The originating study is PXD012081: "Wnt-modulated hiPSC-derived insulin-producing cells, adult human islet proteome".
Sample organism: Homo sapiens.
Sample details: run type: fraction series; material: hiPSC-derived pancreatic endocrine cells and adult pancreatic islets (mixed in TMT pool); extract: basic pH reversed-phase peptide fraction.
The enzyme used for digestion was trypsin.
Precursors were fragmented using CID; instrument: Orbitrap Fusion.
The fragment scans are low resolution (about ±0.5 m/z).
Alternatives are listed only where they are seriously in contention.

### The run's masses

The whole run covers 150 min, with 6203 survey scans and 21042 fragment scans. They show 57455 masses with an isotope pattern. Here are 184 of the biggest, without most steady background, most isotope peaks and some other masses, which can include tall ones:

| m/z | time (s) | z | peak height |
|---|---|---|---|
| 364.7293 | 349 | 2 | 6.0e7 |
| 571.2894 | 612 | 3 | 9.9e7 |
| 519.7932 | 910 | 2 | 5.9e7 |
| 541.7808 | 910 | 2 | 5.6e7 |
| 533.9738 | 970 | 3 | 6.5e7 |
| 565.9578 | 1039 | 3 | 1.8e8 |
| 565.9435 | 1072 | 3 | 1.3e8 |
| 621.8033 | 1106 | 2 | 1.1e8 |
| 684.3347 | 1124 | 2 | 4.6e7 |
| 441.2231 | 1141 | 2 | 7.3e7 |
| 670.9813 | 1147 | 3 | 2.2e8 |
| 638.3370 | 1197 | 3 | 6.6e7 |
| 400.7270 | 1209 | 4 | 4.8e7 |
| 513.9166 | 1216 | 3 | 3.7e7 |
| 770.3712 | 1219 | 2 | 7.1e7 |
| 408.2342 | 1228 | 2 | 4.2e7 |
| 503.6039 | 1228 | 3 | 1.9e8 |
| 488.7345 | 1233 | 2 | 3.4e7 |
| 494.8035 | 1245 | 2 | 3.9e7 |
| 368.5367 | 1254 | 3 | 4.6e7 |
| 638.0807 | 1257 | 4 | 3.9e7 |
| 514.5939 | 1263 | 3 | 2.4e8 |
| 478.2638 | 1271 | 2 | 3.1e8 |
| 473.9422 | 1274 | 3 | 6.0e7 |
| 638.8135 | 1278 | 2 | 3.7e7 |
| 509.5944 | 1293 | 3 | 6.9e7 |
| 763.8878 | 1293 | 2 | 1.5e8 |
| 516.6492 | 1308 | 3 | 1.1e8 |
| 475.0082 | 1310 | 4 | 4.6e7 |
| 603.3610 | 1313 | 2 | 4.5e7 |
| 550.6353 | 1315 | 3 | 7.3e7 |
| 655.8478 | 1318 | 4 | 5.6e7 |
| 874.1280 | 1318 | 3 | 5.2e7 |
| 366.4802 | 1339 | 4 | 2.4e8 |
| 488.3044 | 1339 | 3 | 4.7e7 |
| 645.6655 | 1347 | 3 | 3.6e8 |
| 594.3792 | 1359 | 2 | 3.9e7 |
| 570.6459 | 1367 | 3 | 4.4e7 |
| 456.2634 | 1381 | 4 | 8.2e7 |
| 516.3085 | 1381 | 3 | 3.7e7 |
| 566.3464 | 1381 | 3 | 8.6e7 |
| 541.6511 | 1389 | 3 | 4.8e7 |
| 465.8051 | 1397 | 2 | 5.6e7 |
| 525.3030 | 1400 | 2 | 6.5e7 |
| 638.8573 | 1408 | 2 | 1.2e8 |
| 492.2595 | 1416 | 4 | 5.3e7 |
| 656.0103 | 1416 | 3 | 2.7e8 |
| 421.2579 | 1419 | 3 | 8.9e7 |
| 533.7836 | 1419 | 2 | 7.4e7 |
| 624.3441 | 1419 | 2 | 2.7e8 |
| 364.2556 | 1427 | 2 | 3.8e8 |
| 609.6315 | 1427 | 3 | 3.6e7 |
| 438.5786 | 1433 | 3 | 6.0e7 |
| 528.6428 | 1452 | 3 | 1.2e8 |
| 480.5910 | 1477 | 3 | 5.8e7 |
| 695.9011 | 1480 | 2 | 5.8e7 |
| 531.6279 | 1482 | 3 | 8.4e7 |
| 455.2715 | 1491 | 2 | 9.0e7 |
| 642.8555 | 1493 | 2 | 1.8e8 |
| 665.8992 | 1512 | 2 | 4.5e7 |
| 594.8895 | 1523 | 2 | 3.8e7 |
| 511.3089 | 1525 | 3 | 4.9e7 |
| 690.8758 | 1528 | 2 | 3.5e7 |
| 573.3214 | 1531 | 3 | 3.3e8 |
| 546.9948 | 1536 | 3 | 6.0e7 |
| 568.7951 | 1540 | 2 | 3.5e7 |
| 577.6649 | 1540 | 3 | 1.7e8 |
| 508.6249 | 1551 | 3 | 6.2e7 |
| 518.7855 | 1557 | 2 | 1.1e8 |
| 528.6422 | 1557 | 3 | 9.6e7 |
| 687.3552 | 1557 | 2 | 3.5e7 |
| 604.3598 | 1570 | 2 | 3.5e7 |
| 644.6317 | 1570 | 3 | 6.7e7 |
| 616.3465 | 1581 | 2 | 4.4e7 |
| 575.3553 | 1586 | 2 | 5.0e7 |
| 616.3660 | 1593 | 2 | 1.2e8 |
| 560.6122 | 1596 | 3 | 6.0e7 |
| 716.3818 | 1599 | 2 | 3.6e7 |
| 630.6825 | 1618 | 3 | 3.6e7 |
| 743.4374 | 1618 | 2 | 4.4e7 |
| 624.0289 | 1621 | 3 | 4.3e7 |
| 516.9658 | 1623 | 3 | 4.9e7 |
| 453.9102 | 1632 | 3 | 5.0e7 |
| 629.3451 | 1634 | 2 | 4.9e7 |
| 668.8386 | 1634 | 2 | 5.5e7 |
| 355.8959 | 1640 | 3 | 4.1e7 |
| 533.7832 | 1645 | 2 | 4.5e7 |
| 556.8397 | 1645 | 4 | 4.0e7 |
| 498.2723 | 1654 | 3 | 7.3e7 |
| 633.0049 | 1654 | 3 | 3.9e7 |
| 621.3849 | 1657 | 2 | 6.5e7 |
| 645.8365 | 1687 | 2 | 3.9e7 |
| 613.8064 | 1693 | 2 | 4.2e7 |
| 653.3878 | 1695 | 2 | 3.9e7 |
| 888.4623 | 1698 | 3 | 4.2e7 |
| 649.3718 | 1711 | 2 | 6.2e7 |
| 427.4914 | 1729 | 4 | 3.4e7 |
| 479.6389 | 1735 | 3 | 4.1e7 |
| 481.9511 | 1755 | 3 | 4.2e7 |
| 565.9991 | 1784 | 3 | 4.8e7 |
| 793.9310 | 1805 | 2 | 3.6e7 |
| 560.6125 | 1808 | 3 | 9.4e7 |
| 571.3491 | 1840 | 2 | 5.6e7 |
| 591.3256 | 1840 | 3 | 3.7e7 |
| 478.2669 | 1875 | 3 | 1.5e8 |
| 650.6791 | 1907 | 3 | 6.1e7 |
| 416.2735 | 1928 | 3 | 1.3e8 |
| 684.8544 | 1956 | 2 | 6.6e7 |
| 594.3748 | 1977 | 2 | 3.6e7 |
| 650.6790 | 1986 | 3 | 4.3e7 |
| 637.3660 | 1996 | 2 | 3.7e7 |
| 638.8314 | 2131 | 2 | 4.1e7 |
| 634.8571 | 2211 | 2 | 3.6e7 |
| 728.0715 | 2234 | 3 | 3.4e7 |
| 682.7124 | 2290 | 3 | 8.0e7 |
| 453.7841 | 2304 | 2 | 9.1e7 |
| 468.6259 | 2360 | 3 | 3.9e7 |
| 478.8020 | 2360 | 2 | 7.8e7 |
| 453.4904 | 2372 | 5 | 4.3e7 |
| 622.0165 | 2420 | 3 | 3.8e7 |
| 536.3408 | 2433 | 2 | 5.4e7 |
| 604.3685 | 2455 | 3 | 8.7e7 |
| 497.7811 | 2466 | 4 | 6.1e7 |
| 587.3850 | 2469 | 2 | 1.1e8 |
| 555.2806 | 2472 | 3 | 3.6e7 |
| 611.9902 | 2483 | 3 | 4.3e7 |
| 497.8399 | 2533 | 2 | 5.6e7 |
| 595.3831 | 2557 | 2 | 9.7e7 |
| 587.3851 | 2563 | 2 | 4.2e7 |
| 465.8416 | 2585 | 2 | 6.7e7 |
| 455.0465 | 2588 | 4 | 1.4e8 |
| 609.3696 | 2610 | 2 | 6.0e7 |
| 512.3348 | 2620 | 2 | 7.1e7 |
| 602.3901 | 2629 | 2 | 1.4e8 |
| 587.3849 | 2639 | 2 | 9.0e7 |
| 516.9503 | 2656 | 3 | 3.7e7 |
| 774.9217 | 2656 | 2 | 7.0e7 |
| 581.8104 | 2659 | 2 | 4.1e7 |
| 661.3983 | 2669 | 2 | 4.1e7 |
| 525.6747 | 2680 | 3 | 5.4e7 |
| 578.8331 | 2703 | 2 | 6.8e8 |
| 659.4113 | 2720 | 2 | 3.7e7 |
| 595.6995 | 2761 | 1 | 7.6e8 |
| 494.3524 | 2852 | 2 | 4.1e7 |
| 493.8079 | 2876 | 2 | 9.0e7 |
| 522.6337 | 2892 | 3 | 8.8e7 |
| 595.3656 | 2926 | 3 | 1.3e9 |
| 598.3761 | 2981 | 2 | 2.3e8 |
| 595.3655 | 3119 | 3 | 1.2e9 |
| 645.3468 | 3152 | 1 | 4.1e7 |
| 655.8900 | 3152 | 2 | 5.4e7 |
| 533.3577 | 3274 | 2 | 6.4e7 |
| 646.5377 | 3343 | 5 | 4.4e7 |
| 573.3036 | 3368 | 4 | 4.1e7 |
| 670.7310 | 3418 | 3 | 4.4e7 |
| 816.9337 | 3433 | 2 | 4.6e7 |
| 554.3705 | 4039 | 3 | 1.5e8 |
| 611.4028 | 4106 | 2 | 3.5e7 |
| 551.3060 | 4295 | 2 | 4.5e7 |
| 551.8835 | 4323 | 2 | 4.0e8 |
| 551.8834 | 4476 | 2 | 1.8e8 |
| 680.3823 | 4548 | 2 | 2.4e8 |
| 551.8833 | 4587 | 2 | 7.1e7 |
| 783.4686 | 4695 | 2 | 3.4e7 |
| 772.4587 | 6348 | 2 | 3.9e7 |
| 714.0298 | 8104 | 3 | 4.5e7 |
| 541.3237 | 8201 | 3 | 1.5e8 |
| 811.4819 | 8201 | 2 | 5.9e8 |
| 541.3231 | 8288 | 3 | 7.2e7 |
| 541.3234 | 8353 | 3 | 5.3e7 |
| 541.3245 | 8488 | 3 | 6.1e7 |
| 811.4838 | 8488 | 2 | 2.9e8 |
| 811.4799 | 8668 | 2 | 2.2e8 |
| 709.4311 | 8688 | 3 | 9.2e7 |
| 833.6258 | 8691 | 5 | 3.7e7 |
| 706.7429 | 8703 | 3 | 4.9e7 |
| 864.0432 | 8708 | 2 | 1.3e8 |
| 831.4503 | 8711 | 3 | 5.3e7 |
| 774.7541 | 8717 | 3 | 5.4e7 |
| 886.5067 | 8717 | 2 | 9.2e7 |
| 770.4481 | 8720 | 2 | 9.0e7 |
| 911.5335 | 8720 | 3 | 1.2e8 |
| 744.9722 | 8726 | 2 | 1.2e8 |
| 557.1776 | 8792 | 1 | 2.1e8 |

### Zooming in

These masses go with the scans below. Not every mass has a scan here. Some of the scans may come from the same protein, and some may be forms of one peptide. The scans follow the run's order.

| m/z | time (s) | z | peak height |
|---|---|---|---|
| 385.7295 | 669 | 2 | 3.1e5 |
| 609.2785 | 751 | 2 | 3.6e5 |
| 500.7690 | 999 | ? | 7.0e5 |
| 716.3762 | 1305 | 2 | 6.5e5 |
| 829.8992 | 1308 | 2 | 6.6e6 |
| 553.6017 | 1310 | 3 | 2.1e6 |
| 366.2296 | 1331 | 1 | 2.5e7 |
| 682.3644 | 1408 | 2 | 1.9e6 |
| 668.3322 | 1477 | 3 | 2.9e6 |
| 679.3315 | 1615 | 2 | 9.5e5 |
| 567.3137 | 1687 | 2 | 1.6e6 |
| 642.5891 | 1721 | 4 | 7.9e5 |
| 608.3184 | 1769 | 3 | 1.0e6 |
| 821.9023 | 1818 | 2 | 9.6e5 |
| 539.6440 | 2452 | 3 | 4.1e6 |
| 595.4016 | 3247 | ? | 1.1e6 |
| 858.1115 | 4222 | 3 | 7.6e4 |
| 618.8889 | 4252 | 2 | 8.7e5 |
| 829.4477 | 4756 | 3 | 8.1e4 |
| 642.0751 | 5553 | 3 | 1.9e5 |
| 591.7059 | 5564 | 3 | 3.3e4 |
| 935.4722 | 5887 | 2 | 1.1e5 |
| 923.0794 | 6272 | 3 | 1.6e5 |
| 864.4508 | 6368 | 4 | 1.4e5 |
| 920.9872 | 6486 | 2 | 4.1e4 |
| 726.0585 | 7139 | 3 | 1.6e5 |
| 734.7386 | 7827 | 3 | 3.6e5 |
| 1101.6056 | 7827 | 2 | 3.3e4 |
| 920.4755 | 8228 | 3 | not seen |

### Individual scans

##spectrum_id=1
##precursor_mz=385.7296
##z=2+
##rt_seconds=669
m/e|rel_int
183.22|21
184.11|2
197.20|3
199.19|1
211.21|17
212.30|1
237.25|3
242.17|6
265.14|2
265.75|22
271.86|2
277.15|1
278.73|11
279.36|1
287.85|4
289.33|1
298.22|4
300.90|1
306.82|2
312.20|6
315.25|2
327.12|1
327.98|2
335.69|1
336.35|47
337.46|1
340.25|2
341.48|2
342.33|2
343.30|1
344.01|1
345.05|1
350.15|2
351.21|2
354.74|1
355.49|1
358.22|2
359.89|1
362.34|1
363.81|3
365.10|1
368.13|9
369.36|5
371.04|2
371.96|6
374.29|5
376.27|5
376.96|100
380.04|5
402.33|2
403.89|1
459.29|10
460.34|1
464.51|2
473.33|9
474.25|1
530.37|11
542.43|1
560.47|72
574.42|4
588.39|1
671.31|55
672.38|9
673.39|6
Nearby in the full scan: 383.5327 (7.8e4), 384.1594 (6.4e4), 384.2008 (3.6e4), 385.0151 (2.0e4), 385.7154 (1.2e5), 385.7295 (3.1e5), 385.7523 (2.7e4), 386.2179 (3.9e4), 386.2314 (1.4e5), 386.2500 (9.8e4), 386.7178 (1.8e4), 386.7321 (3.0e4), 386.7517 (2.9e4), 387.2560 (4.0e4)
Candidate: no confident match

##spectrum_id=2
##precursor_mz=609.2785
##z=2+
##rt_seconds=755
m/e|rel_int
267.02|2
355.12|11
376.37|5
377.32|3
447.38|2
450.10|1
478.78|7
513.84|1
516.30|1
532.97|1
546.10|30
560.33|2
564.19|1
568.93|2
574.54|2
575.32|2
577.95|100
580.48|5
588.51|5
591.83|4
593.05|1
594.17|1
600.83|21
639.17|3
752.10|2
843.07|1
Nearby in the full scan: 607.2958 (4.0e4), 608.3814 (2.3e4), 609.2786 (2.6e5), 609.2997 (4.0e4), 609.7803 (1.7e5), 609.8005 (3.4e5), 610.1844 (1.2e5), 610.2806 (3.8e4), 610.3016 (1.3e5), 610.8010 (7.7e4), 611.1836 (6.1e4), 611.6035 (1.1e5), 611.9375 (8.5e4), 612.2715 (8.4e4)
Candidate: unknown

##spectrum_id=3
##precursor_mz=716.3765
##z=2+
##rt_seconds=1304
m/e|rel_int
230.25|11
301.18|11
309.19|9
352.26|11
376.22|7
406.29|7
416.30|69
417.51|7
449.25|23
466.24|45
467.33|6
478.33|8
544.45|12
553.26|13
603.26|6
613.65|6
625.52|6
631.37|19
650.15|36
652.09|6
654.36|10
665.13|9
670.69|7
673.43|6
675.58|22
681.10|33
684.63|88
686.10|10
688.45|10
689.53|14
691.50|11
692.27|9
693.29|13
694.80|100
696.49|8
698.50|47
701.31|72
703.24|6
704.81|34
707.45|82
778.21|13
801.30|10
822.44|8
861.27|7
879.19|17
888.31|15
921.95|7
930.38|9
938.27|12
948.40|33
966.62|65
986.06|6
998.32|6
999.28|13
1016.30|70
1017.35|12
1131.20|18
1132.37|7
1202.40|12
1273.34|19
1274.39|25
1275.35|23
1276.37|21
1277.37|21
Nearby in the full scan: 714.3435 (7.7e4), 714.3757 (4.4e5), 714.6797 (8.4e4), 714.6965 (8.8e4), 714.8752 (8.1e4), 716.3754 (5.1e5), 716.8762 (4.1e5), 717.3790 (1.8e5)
Candidate: [TMT6plex]-ADQSFTSPPPR (high)
Peak identities: b1 = 301.18, y3-NH3 = 352.26, b2 = 416.30, y4-NH3 = 449.25, y4 = 466.24, y4+i = 467.33, b3 = 544.45, y5 = 553.26, a4 = 603.26, b4 = 631.37, y6 = 654.36, precursor-H2O²⁺ = 707.45, b5 = 778.21, y7 = 801.30, b6-H2O = 861.27, b6 = 879.19, y8 = 888.31, b7-H2O = 948.40, b7 = 966.62, y9-H2O = 998.32, y9 = 1016.30, y9+i = 1017.35

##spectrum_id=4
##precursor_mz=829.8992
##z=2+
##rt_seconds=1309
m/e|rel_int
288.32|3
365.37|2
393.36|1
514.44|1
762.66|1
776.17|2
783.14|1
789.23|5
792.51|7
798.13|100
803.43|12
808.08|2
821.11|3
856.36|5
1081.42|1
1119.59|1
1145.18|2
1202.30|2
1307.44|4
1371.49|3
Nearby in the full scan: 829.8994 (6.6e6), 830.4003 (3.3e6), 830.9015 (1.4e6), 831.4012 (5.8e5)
Candidate: [TMT6plex]-YM[Oxidation]NSDTTSPELR (fairly high)
Peak identities: y2 = 288.32, b1 = 393.36, y4 = 514.44, y7 = 803.43, precursor-H2O²⁺ = 821.11, b5 = 856.36, b10 = 1371.49

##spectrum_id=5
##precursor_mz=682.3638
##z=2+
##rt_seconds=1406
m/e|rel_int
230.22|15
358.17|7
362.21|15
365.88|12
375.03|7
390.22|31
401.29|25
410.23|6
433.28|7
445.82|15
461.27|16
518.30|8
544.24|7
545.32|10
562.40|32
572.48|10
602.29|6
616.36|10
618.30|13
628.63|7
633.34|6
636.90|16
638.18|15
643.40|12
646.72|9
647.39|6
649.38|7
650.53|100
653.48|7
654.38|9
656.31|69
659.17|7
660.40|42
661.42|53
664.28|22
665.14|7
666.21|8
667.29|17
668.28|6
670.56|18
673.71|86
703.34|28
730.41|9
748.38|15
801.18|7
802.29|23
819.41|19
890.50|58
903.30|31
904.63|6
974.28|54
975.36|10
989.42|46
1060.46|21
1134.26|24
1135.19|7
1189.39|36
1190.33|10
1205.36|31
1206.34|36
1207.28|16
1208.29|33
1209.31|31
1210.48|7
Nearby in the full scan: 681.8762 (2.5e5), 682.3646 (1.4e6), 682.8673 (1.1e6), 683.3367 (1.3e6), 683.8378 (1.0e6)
Candidate: [TMT6plex]-C[Carbamidomethyl]ATVSAAVAER (high)
Peak identities: y3-NH3 = 358.17, a1 = 362.21, y3 = 375.03, b1 = 390.22, a2 = 433.28, b2 = 461.27, b3-H2O = 544.24, y5 = 545.32, b3 = 562.40, y6 = 616.36, a4 = 633.34, b4-H2O = 643.40, b4 = 661.42, precursor-H2O²⁺ = 673.71, y7 = 703.34, b5-H2O = 730.41, b5 = 748.38, b6-H2O = 801.18, y8 = 802.29, b6 = 819.41, b7 = 890.50, y9 = 903.30, y10 = 974.28, y10+i = 975.36, b8 = 989.42, b9 = 1060.46, b10 = 1189.39, b10+i = 1190.33

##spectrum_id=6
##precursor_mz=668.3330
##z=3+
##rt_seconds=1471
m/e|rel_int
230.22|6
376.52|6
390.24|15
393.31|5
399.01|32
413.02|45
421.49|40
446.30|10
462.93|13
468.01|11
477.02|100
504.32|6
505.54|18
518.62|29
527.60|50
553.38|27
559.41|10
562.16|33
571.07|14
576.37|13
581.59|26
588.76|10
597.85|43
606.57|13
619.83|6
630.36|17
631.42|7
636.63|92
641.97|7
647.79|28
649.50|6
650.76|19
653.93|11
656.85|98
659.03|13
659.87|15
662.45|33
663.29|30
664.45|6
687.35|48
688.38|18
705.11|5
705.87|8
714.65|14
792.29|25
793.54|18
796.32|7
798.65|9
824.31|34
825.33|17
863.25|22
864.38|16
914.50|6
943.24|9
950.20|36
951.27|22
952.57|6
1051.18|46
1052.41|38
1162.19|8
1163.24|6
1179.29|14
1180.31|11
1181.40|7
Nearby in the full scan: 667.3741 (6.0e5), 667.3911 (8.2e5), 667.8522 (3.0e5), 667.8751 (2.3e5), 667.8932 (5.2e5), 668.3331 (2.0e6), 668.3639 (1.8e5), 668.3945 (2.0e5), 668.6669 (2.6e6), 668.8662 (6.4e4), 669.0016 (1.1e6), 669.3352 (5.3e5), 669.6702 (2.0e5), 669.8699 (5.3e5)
Candidate: [TMT6plex]-SELAGHQTSAESWGTGR (high)
Peak identities: y4 = 390.24, b6²⁺ = 413.02, b2 = 446.30, b7²⁺ = 477.02, b8²⁺ = 527.60, b3 = 559.41, b9²⁺ = 571.07, y5 = 576.37, b10²⁺ = 606.57, b4 = 630.36, b4+i = 631.42, y12²⁺ = 659.03, precursor-H2O³⁺ = 662.45, y13²⁺ or b5 = 687.35, y7 = 792.29, a6 = 796.32, b6 = 824.31, b6+i = 825.33, y8 = 863.25, y9 = 950.20, y9+i = 951.27, b7 = 952.57, y10 = 1051.18, y11 = 1179.29, y11+i = 1180.31

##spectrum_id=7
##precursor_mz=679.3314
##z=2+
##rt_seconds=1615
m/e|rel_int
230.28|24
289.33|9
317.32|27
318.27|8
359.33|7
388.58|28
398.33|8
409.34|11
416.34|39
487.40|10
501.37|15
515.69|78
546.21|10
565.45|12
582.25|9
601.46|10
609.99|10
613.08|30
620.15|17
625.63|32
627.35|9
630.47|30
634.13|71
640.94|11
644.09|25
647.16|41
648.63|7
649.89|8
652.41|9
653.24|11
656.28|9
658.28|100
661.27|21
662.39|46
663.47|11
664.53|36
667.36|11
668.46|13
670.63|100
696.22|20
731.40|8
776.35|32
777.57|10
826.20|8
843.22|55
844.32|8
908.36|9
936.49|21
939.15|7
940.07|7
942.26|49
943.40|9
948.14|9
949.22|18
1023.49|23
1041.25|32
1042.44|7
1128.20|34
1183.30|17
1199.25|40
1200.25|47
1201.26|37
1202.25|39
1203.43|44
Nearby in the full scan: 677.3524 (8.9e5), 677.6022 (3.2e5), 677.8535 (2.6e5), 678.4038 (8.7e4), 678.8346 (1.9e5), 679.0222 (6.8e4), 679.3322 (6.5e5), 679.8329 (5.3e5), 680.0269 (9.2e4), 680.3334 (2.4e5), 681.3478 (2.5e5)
Candidate: [TMT6plex]-SVVFNC[Carbamidomethyl]SC[Carbamidomethyl]R (high)
Peak identities: a1 = 289.33, b1 = 317.32, b2-H2O = 398.33, b2 = 416.34, a3 = 487.40, y4 = 582.25, b4 = 662.39, b4+i = 663.47, precursor-H2O²⁺ = 670.63, y5 = 696.22, b5 = 776.35, y6-NH3 = 826.20, y6 = 843.22, y6+i = 844.32, b6 = 936.49, y7 = 942.26, y7+i = 943.40, b7 = 1023.49, y8 = 1041.25, y8+i = 1042.44, b8 = 1183.30

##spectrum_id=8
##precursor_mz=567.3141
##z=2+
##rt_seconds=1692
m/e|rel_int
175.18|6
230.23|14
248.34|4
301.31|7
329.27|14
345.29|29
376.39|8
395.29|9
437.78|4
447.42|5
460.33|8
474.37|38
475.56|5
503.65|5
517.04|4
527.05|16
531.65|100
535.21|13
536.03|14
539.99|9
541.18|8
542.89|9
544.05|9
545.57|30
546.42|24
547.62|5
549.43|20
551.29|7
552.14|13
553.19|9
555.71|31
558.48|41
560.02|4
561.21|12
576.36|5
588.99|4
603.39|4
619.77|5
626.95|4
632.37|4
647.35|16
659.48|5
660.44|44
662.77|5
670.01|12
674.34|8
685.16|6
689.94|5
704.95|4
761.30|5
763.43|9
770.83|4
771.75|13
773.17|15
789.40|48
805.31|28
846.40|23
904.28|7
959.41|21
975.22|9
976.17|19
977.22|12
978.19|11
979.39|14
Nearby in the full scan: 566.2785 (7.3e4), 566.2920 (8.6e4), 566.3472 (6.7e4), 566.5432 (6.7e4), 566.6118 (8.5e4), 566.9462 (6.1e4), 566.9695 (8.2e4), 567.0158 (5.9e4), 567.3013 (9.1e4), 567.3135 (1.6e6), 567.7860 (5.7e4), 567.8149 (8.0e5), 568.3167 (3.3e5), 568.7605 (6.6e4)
Candidate: [TMT6plex]-VMAEEGLR (high)
Peak identities: y1 = 175.18, a1 = 301.31, b1 = 329.27, y3 = 345.29, b2 = 460.33, y4 = 474.37, y4+i = 475.56, precursor-H2O²⁺ = 558.48, y5 = 603.39, a4 = 632.37, b4 = 660.44, y6 = 674.34, b5 = 789.40, y7 = 805.31, b6 = 846.40, b7 = 959.41

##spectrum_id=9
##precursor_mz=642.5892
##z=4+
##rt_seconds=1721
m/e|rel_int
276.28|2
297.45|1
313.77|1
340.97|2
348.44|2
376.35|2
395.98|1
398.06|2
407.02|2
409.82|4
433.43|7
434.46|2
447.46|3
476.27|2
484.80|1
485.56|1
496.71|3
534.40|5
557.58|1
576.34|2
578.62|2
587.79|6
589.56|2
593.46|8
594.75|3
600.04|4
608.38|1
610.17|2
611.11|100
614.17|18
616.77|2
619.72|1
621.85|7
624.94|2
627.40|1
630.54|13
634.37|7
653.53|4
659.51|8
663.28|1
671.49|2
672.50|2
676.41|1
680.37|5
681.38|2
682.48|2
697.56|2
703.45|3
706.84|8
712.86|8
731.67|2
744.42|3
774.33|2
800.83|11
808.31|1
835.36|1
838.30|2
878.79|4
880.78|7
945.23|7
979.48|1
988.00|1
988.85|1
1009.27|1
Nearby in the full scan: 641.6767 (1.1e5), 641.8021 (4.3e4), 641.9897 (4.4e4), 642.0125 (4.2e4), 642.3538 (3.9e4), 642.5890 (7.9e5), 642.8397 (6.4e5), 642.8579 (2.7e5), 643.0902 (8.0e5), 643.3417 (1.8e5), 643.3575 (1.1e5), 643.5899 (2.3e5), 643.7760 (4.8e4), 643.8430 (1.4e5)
Candidate: [TMT6plex]-SHDGSVGK[TMT6plex]PYIC[Carbamidomethyl]QSC[Carbamidomethyl]GK[TMT6plex] (high)
Peak identities: y2 = 433.43, y2+i = 434.46, y3-NH3 = 576.34, y3 = 593.46, b8²⁺ = 614.17, y9²⁺ = 671.49, y4 = 680.37, y4+i = 681.38, b15-NH3³⁺ or b15-H2O³⁺ = 706.84, b11²⁺ = 800.83, y11²⁺ = 878.79, b12²⁺ = 880.78

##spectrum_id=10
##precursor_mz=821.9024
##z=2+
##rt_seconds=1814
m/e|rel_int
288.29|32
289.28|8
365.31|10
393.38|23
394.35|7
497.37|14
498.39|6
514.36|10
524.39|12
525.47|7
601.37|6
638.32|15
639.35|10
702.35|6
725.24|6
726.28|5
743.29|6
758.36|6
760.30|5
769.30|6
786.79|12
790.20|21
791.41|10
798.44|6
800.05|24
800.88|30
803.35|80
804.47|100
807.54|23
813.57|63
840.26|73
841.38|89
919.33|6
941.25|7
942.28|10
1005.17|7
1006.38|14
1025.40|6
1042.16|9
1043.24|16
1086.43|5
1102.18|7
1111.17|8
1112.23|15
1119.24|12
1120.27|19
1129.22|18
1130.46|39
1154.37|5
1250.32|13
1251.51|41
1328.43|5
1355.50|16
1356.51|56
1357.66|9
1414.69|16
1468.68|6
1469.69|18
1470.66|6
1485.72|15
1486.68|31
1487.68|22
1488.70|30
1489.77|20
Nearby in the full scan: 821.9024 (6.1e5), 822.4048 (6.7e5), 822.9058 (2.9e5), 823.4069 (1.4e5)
Relative to scan 4, this peptide measures about 15.99 Da lighter. The peaks in common include scan 4's y2, y4 and y7. Shifted by that mass: that scan's b5 to 840.26, b10 to 1355.50.
Candidate: [TMT6plex]-YMNSDTTSPELR (high)
Peak identities: y2 = 288.29, a1 = 365.31, b1 or y7-H2O²⁺ = 393.38, y4 = 514.36, b2 = 524.39, y5 = 601.37, b3 = 638.32, y6 = 702.35, b4 = 725.24, y7 = 803.35, b5 = 840.26, b6 = 941.25, b7-NH3 = 1025.40, b7 = 1042.16, y10 = 1119.24, b8 = 1129.22, y11 = 1250.32, b10 = 1355.50, b11 = 1468.68

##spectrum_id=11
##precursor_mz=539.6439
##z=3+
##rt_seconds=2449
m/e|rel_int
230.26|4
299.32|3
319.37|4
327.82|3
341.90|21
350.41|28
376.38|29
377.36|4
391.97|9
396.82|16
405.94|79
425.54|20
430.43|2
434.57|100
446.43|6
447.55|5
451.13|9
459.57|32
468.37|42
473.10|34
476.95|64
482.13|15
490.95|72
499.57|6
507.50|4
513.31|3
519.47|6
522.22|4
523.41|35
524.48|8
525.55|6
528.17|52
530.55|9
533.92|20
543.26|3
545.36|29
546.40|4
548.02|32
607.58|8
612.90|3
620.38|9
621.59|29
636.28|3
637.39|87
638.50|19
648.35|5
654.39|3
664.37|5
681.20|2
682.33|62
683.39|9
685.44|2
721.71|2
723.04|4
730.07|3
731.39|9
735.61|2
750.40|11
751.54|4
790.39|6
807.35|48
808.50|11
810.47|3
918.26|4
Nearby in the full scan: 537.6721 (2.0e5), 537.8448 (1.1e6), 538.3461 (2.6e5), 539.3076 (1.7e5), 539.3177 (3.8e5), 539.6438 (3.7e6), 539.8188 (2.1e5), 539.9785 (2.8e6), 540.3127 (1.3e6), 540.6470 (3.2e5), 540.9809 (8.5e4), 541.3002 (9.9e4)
Candidate: [TMT6plex]-SLDHQGINFK[TMT6plex] (high)
Peak identities: b4²⁺ = 341.90, y1 = 376.38, y1+i = 377.36, b5-H2O²⁺ or y8³⁺ = 396.82, b5²⁺ = 405.94, b2 = 430.43, b6²⁺ or y9³⁺ = 434.57, y6²⁺ = 468.37, b7²⁺ = 490.95, y2 = 523.41, y2+i = 524.48, precursor-H2O³⁺ = 533.92, b3 = 545.36, b3+i = 546.40, b8²⁺ = 548.02, y3-NH3 = 620.38, b9²⁺ = 621.59, y3 = 637.39, y3+i = 638.50, b4-H2O = 664.37, b4 = 682.33, b4+i = 683.39, y4 = 750.40, y4+i = 751.54, y5 = 807.35, y5+i = 808.50, b5 = 810.47

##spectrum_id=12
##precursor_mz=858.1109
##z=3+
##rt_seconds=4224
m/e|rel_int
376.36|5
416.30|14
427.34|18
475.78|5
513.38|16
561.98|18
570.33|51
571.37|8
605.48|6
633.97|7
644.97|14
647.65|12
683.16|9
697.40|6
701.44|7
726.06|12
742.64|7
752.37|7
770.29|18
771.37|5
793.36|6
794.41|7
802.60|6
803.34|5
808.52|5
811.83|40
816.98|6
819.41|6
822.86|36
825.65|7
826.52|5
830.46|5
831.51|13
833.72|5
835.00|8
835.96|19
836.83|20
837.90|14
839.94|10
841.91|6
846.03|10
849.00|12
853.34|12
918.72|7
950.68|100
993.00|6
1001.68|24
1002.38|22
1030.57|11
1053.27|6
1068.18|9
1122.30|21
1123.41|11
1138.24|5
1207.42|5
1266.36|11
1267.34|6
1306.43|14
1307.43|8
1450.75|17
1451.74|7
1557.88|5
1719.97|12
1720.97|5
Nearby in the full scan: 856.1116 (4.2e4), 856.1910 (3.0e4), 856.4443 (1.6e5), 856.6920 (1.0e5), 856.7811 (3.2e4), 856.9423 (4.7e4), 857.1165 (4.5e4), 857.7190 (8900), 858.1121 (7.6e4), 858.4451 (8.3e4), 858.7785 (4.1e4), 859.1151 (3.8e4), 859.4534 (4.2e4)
Candidate: [TMT6plex]-GEP[Oxidation]GPPGLP[Oxidation]GSVGSP[Oxidation]GVP[Oxidation]GIGPP[Oxidation]GAR (very low); [TMT6plex]-GEPGPP[Oxidation]GLP[Oxidation]GSVGSP[Oxidation]GVP[Oxidation]GIGPP[Oxidation]GAR (very low)
These differ only in where the modification sits.
Peak identities (best match): y4 or b2 = 416.30, y9²⁺ = 427.34, y5 = 513.38, y12²⁺ = 561.98, y6 = 570.33, y6+i = 571.37, y13²⁺ = 605.48, y14²⁺ = 633.97, b14²⁺ = 726.06, y18²⁺ = 811.83, b7-H2O = 819.41, b8 = 950.68, b20-H2O²⁺ = 993.00, b20²⁺ = 1002.38, b21²⁺ = 1030.57, b14 = 1450.75, b14+i = 1451.74, b17 = 1719.97, b17+i = 1720.97

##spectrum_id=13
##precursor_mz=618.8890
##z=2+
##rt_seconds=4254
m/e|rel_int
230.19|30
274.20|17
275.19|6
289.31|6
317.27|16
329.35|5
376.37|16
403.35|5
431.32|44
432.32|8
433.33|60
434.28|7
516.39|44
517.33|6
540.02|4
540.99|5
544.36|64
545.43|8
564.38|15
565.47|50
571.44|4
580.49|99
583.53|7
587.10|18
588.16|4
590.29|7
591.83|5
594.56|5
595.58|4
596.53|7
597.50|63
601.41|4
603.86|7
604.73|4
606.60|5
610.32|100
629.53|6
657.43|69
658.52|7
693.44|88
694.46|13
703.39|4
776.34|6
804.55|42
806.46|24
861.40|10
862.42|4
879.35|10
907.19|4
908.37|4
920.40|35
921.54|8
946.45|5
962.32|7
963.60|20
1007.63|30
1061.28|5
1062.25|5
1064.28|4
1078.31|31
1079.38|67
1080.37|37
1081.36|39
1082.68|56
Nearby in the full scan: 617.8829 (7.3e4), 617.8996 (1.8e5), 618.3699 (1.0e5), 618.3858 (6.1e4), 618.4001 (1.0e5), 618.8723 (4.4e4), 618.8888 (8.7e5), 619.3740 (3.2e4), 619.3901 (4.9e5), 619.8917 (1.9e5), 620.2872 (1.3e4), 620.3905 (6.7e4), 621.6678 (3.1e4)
Candidate: [TMT6plex]-SNILFGK[TMT6plex] (high)
Peak identities: a1 = 289.31, b1 = 317.27, y1 = 376.37, a2 = 403.35, b2 = 431.32, b2+i = 432.32, y2 = 433.33, y2+i = 434.28, a3 = 516.39, b3 = 544.36, b3+i = 545.43, y3 = 580.49, a4 = 629.53, b4 = 657.43, b4+i = 658.52, y4 = 693.44, y4+i = 694.46, b5 = 804.55, y5 = 806.46, b6 = 861.40, b6+i = 862.42

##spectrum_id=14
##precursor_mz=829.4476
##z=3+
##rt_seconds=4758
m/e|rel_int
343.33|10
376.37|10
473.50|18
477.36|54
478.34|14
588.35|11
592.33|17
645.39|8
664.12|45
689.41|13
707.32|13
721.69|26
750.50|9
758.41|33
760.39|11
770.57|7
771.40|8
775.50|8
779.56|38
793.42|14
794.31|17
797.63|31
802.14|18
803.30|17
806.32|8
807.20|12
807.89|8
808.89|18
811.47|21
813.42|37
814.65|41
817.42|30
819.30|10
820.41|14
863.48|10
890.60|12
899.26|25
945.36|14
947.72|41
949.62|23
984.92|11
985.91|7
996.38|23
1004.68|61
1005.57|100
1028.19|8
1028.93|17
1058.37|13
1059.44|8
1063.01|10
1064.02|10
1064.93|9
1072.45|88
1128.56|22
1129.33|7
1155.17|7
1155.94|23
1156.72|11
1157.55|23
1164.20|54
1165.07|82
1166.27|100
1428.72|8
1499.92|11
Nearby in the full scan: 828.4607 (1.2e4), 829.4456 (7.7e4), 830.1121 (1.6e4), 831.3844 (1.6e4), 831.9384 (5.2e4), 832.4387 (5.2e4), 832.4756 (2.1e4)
Candidate: [TMT6plex]-LSSATANALYSSN[Deamidated]LRDDTK[TMT6plex] (low); [TMT6plex]-LSSATANALYSSNLRDDTK[TMT6plex] via the M+1 peak (low)
Peak identities (best match): b1 = 343.33, y1 = 376.37, b8²⁺ = 473.50, y2 = 477.36, y2+i = 478.34, b4 = 588.35, y3 = 592.33, y4 = 707.32, b6 = 760.39, y11²⁺ = 771.40, y12²⁺ = 807.20, y5 = 863.48, b15²⁺ or y14-H2O²⁺ = 890.60, b8 = 945.36, b16²⁺ = 947.72, b17²⁺ = 1005.57, y17²⁺ = 1028.93, y18²⁺ = 1072.45, y10 = 1428.72

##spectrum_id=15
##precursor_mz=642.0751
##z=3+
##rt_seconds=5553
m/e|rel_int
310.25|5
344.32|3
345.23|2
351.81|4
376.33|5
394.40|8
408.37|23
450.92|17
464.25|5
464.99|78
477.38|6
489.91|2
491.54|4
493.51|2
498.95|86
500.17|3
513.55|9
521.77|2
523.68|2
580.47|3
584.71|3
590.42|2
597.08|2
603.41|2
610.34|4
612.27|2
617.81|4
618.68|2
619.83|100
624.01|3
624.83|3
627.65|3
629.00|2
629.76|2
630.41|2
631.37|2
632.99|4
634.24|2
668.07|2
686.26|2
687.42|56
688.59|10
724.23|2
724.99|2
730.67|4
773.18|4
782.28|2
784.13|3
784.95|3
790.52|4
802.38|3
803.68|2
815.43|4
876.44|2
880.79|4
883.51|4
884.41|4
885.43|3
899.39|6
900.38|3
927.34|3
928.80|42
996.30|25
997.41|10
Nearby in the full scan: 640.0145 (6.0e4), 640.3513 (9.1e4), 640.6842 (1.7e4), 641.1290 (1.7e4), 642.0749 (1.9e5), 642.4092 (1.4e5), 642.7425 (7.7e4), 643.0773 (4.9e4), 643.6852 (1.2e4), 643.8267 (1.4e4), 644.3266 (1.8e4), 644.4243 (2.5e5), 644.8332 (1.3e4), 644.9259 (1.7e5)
Candidate: [TMT6plex]-DK[TMT6plex]IIPPDPITK[TMT6plex] (high)
Peak identities: y1 = 376.33, b3²⁺ = 408.37, b4²⁺ = 464.99, y2 = 477.38, y7²⁺ = 498.95, b5²⁺ = 513.55, y3 = 590.42, b7²⁺ = 619.83, y4 = 687.42, y4+i = 688.59, y10²⁺ = 790.52, y5 = 802.38, b3 = 815.43, y6 = 899.39, y6+i = 900.38, b4 = 928.80, y7 = 996.30, y7+i = 997.41

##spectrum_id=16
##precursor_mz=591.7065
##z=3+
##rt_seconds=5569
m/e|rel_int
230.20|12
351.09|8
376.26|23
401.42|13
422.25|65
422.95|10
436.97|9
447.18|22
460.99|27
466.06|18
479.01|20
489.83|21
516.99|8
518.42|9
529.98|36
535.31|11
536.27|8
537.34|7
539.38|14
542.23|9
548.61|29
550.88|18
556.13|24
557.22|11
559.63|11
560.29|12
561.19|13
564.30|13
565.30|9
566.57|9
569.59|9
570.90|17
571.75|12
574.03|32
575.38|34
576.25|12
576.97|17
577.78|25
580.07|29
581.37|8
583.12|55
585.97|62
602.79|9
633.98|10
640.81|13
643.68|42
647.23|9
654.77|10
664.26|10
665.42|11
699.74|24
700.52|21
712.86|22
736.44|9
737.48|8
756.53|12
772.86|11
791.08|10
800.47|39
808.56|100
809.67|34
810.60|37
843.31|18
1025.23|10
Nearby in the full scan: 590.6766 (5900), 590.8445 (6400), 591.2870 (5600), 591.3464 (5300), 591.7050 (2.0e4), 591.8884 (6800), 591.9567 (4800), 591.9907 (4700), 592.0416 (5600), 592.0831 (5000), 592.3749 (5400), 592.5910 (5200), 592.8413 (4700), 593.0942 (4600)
Candidate: [TMT6plex]-TLK[TMT6plex]EQLNLLSR (high)
Peak identities: b3²⁺ = 401.42, y7²⁺ = 422.25, b4²⁺ = 466.06, b5²⁺ = 529.98, precursor-H2O³⁺ = 585.97, b7²⁺ = 643.68, y9²⁺ = 665.42, b9²⁺ = 756.53, b10²⁺ = 800.47, y7 = 843.31

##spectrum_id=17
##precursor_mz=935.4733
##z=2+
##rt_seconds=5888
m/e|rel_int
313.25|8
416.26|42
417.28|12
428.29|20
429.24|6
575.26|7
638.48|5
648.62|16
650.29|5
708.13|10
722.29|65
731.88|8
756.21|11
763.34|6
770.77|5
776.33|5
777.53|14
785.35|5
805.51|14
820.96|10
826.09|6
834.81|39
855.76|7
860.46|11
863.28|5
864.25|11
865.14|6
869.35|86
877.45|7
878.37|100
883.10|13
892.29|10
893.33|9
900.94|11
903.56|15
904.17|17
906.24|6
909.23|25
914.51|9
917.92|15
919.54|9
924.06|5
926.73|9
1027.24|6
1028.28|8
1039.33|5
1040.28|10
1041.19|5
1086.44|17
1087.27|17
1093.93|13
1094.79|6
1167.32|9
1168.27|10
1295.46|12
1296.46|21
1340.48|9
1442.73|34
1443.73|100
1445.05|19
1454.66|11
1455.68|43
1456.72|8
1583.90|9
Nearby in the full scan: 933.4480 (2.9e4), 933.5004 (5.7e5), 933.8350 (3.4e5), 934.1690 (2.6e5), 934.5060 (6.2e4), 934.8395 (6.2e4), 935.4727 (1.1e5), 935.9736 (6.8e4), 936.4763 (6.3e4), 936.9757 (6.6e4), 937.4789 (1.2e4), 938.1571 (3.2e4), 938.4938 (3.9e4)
Candidate: [TMT6plex]-ADPHLEFQQFPQSP (high)
Peak identities: y3-H2O = 313.25, b2 = 416.26, b2+i = 417.28, y4 = 428.29, y4+i = 429.24, y5 = 575.26, b9²⁺ = 648.62, b4 = 650.29, b10²⁺ = 722.29, b5 = 763.34, y13²⁺ = 785.35, b12²⁺ = 834.81, b13²⁺ = 878.37, b6 = 892.29, precursor-H2O²⁺ = 926.73, b7 = 1039.33, b9 = 1295.46, b10 = 1442.73, y12 = 1454.66

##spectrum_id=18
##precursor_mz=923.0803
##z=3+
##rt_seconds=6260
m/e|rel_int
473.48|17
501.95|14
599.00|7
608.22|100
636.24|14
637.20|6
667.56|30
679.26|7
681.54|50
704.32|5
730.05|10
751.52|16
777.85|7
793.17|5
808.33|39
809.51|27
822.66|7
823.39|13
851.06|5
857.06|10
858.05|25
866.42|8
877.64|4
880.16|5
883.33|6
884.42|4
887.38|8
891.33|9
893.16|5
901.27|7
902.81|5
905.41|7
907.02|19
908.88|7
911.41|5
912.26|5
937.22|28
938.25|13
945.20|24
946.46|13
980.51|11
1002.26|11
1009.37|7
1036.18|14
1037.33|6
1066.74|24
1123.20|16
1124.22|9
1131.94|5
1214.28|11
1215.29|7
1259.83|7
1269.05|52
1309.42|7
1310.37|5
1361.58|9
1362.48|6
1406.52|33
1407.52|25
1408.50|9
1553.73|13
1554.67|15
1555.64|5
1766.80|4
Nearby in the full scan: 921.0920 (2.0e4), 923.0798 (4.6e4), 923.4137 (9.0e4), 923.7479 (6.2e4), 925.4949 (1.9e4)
Candidate: [TMT6plex]-SYQAEHGPDFPWSVGEDMSADGR (high)
Peak identities: b6²⁺ = 473.48, b7²⁺ = 501.95, b3 = 608.22, y6 = 636.24, y6+i = 637.20, b4 = 679.26, b10²⁺ = 681.54, b11²⁺ = 730.05, b5 = 808.33, b12²⁺ = 822.66, b13²⁺ = 866.42, y8 = 880.16, y16²⁺ = 883.33, y17-H2O²⁺ = 902.81, b14-H2O²⁺ = 907.02, y9 = 937.22, y9+i = 938.25, b6 = 945.20, y18²⁺ = 980.51, b7 = 1002.26, y10 or y19-H2O²⁺ = 1036.18, b17²⁺ = 1066.74, y11 or b18-H2O²⁺ = 1123.20, b18²⁺ = 1131.94, b9 = 1214.28, b9+i = 1215.29, b21²⁺ = 1269.05, y12 = 1309.42, y12+i = 1310.37, b10 = 1361.58, b10+i = 1362.48, y13 = 1406.52, y13+i = 1407.52, y14 = 1553.73, y14+i = 1554.67

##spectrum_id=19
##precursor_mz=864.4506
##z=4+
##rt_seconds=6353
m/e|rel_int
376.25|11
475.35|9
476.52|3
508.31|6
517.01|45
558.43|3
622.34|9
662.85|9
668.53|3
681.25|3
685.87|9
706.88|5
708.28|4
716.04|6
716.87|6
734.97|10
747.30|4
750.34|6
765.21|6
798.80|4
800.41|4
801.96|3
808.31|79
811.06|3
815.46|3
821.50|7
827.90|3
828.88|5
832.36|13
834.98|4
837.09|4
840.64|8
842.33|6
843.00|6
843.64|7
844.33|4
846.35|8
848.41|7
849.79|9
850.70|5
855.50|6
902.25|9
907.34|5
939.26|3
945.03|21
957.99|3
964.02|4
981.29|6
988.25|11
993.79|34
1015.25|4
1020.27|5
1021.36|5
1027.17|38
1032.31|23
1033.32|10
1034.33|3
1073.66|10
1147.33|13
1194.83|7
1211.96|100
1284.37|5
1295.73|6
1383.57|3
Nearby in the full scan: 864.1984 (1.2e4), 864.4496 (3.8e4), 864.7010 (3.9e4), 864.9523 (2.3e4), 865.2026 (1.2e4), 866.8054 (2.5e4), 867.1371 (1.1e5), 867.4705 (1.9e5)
Candidate: no confident match

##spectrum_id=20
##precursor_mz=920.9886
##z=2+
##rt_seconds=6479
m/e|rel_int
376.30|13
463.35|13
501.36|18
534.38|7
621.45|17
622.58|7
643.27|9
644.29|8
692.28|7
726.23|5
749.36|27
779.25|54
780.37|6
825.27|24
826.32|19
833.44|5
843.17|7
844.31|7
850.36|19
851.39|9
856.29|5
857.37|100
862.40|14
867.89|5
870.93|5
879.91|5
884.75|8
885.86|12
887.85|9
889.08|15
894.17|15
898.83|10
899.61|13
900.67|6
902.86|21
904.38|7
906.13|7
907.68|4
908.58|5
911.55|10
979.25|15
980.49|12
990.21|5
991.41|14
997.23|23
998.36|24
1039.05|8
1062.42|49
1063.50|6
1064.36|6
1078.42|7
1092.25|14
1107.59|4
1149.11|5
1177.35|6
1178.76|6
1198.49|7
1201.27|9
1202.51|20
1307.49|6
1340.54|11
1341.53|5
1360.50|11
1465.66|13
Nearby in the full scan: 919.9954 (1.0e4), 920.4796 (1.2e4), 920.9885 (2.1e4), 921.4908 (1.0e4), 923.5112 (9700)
Candidate: [TMT6plex]-GVDYN[Deamidated]AEIPFEK[TMT6plex] (high)
Peak identities: y1 = 376.30, b3 = 501.36, y4 = 749.36, b5 = 779.25, b5+i = 780.37, b6-NH3 = 833.44, y5-H2O = 844.31, b6 = 850.36, b6+i = 851.39, y5 = 862.40, b7 = 979.25, y6 = 991.41, y7 = 1062.42, y7+i = 1063.50, b8 = 1092.25, y8 = 1177.35, y9 = 1340.54, y9+i = 1341.53, b11 = 1465.66

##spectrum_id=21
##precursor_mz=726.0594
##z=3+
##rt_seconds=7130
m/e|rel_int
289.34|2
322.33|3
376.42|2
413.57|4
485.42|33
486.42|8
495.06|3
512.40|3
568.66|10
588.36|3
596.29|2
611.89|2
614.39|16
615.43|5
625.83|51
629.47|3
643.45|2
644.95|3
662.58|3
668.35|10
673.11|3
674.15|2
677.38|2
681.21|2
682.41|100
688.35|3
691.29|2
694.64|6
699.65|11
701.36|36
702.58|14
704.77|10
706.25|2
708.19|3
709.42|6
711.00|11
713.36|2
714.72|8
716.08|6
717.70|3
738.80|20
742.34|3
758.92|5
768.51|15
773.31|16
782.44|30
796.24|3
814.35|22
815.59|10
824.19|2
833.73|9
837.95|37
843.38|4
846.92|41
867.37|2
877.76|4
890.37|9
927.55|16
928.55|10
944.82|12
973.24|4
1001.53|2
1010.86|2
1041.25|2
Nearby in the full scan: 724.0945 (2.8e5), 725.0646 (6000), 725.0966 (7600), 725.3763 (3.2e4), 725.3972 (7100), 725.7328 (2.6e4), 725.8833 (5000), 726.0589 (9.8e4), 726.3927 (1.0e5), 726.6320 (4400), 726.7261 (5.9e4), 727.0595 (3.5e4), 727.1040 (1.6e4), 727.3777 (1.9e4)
Candidate: [TMT6plex]-HVYLTYENLLSEPVGGR (high)
Peak identities: y5 = 485.42, y5+i = 486.42, b7²⁺ = 568.66, y6 = 614.39, y6+i = 615.43, b3 = 629.47, y7 = 701.36, b10²⁺ = 738.80, y8 = 814.35, b12²⁺ = 846.92, y9 = 927.55, y9+i = 928.55, b14²⁺ = 944.82, b15²⁺ = 973.24, b16²⁺ = 1001.53

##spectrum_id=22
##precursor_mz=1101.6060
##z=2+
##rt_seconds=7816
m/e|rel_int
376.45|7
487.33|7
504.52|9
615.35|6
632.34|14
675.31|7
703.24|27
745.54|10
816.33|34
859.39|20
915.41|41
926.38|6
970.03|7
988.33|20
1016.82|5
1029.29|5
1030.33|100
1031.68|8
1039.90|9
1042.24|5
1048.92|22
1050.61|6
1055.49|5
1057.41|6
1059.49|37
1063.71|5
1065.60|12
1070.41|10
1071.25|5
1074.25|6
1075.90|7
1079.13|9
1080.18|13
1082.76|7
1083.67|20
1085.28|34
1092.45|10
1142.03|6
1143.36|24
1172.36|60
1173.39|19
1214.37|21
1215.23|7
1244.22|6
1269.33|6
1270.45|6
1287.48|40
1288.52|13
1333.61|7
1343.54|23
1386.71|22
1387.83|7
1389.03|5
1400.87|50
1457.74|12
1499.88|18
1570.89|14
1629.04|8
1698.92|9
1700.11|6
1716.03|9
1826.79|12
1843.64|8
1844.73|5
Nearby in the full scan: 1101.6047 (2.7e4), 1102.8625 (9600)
Candidate: [TMT6plex]-EQSELVDLAENIQQK[TMT6plex] (high)
Peak identities: y3-NH3 = 615.35, y3 = 632.34, a4 = 675.31, b4 = 703.24, y4 = 745.54, b5 = 816.33, y5 = 859.39, b6 = 915.41, y6 = 988.33, b7 = 1030.33, y7 = 1059.49, precursor-H2O²⁺ = 1092.45, b8 = 1143.36, y8 = 1172.36, y8+i = 1173.39, b9 = 1214.37, b9+i = 1215.23, y9 = 1287.48, y9+i = 1288.52, b10 = 1343.54, y10 = 1386.71, y10+i = 1387.83, b11 = 1457.74, y11 = 1499.88, b12 = 1570.89, b13 or y13-NH3 = 1698.92, y13 = 1716.03, b14 = 1826.79

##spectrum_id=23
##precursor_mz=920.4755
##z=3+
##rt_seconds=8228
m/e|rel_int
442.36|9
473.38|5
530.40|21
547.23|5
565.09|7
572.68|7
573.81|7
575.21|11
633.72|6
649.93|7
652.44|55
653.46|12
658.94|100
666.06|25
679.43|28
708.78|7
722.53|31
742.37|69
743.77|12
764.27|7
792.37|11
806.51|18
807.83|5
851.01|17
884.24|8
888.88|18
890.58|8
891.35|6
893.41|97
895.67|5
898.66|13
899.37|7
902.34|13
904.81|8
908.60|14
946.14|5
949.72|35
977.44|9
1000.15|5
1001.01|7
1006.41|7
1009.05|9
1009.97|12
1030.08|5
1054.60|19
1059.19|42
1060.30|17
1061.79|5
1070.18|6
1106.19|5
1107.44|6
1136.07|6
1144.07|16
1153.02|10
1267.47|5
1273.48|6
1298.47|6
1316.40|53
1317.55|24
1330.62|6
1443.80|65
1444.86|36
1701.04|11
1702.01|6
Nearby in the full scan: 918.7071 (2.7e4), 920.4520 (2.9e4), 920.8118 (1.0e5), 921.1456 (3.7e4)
Candidate: [TMT6plex]-IVPLPGPP[Oxidation]GAEGLP[Oxidation]GSP[Oxidation]GFP[Oxidation]GPQGDR (very low)
Peak identities: b2 = 442.36, y10²⁺ = 530.40, y13-H2O²⁺ = 649.93, b4 = 652.44, b4+i = 653.46, y13²⁺ = 658.94, b12²⁺ = 666.06, b13²⁺ = 722.53, y7 = 742.37, y15²⁺ = 743.77, b6 = 806.51, b16²⁺ = 851.01, b17-H2O²⁺ = 898.66, y20²⁺ = 977.44, y21²⁺ = 1006.41, b19²⁺ = 1009.97, y22²⁺ = 1054.60, y13-H2O = 1298.47, y13 = 1316.40, y13+i = 1317.55, b12 = 1330.62, b13 = 1443.80, b13+i = 1444.86, b16 = 1701.04, b16+i = 1702.01

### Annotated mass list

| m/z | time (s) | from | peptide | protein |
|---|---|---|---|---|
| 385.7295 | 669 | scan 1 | unlabelled | - |
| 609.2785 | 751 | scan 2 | unlabelled | - |
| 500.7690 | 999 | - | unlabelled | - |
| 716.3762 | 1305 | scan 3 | [TMT6plex]-ADQSFTSPPPR | TAF9B (or a close relative) |
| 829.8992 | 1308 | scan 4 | [TMT6plex]-YM[Oxidation]NSDTTSPELR | SIN3A |
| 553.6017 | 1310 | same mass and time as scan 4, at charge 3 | [TMT6plex]-YM[Oxidation]NSDTTSPELR | SIN3A |
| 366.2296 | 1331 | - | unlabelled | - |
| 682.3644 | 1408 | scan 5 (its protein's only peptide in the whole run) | [TMT6plex]-C[Carbamidomethyl]ATVSAAVAER | TSPYL1 (rests on one peptide) |
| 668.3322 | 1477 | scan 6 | [TMT6plex]-SELAGHQTSAESWGTGR | RPL4 |
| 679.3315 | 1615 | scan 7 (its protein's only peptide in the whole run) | [TMT6plex]-SVVFNC[Carbamidomethyl]SC[Carbamidomethyl]R | SIPA1L1 (rests on one peptide) |
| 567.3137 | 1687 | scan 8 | [TMT6plex]-VMAEEGLR | ABHD16A |
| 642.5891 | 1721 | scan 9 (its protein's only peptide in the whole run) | [TMT6plex]-SHDGSVGK[TMT6plex]PYIC[Carbamidomethyl]QSC[Carbamidomethyl]GK[TMT6plex] | PATZ1 (rests on one peptide) |
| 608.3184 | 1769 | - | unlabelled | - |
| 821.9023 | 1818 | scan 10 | [TMT6plex]-YMNSDTTSPELR | SIN3A |
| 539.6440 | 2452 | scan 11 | [TMT6plex]-SLDHQGINFK[TMT6plex] | SIN3A |
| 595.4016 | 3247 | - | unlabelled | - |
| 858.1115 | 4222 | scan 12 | [TMT6plex]-GEP[Oxidation]GPPGLP[Oxidation]GSVGSP[Oxidation]GVP[Oxidation]GIGPP[Oxidation]GAR (only a guess) | COL4A1, if the peptide is right |
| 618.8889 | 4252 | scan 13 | [TMT6plex]-SNILFGK[TMT6plex] | ABCC4 |
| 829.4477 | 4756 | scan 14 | [TMT6plex]-LSSATANALYSSN[Deamidated]LRDDTK[TMT6plex] (modification uncertain) | FAM83H |
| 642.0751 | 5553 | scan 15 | [TMT6plex]-DK[TMT6plex]IIPPDPITK[TMT6plex] | MED14 |
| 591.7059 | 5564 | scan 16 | [TMT6plex]-TLK[TMT6plex]EQLNLLSR | GOLGB1 |
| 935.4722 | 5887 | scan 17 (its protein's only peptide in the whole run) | [TMT6plex]-ADPHLEFQQFPQSP | SLC46A1 (rests on one peptide) |
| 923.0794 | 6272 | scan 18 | [TMT6plex]-SYQAEHGPDFPWSVGEDMSADGR | ABHD16A |
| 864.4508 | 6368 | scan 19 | unlabelled | - |
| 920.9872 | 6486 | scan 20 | [TMT6plex]-GVDYN[Deamidated]AEIPFEK[TMT6plex] | CDC5L |
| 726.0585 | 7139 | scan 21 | [TMT6plex]-HVYLTYENLLSEPVGGR | MED14 |
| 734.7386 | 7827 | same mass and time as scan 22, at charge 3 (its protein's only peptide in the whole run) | [TMT6plex]-EQSELVDLAENIQQK[TMT6plex] | COG3 (rests on one peptide) |
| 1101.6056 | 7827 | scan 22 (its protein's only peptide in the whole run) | [TMT6plex]-EQSELVDLAENIQQK[TMT6plex] | COG3 (rests on one peptide) |
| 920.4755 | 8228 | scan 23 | [TMT6plex]-IVPLPGPP[Oxidation]GAEGLP[Oxidation]GSP[Oxidation]GFP[Oxidation]GPQGDR (only a guess) | COL4A1, if the peptide is right |

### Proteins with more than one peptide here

- Scans 4, 10 and 11: 2 peptides of Paired amphipathic helix protein Sin3a (SIN3A, Q96ST3). These scans cover residues 728-737 and 1105-1116 of its 1273 residues.
- Scans 8 and 18: 2 peptides of Phosphatidylserine lipase ABHD16A (ABHD16A, O95870). These scans cover residues 461-468 and 502-524 of its 558 residues.
- Scans 15 and 21: 2 peptides of Mediator of RNA polymerase II transcription subunit 14 (MED14, O60244). These scans cover residues 175-185 and 744-760 of its 1454 residues.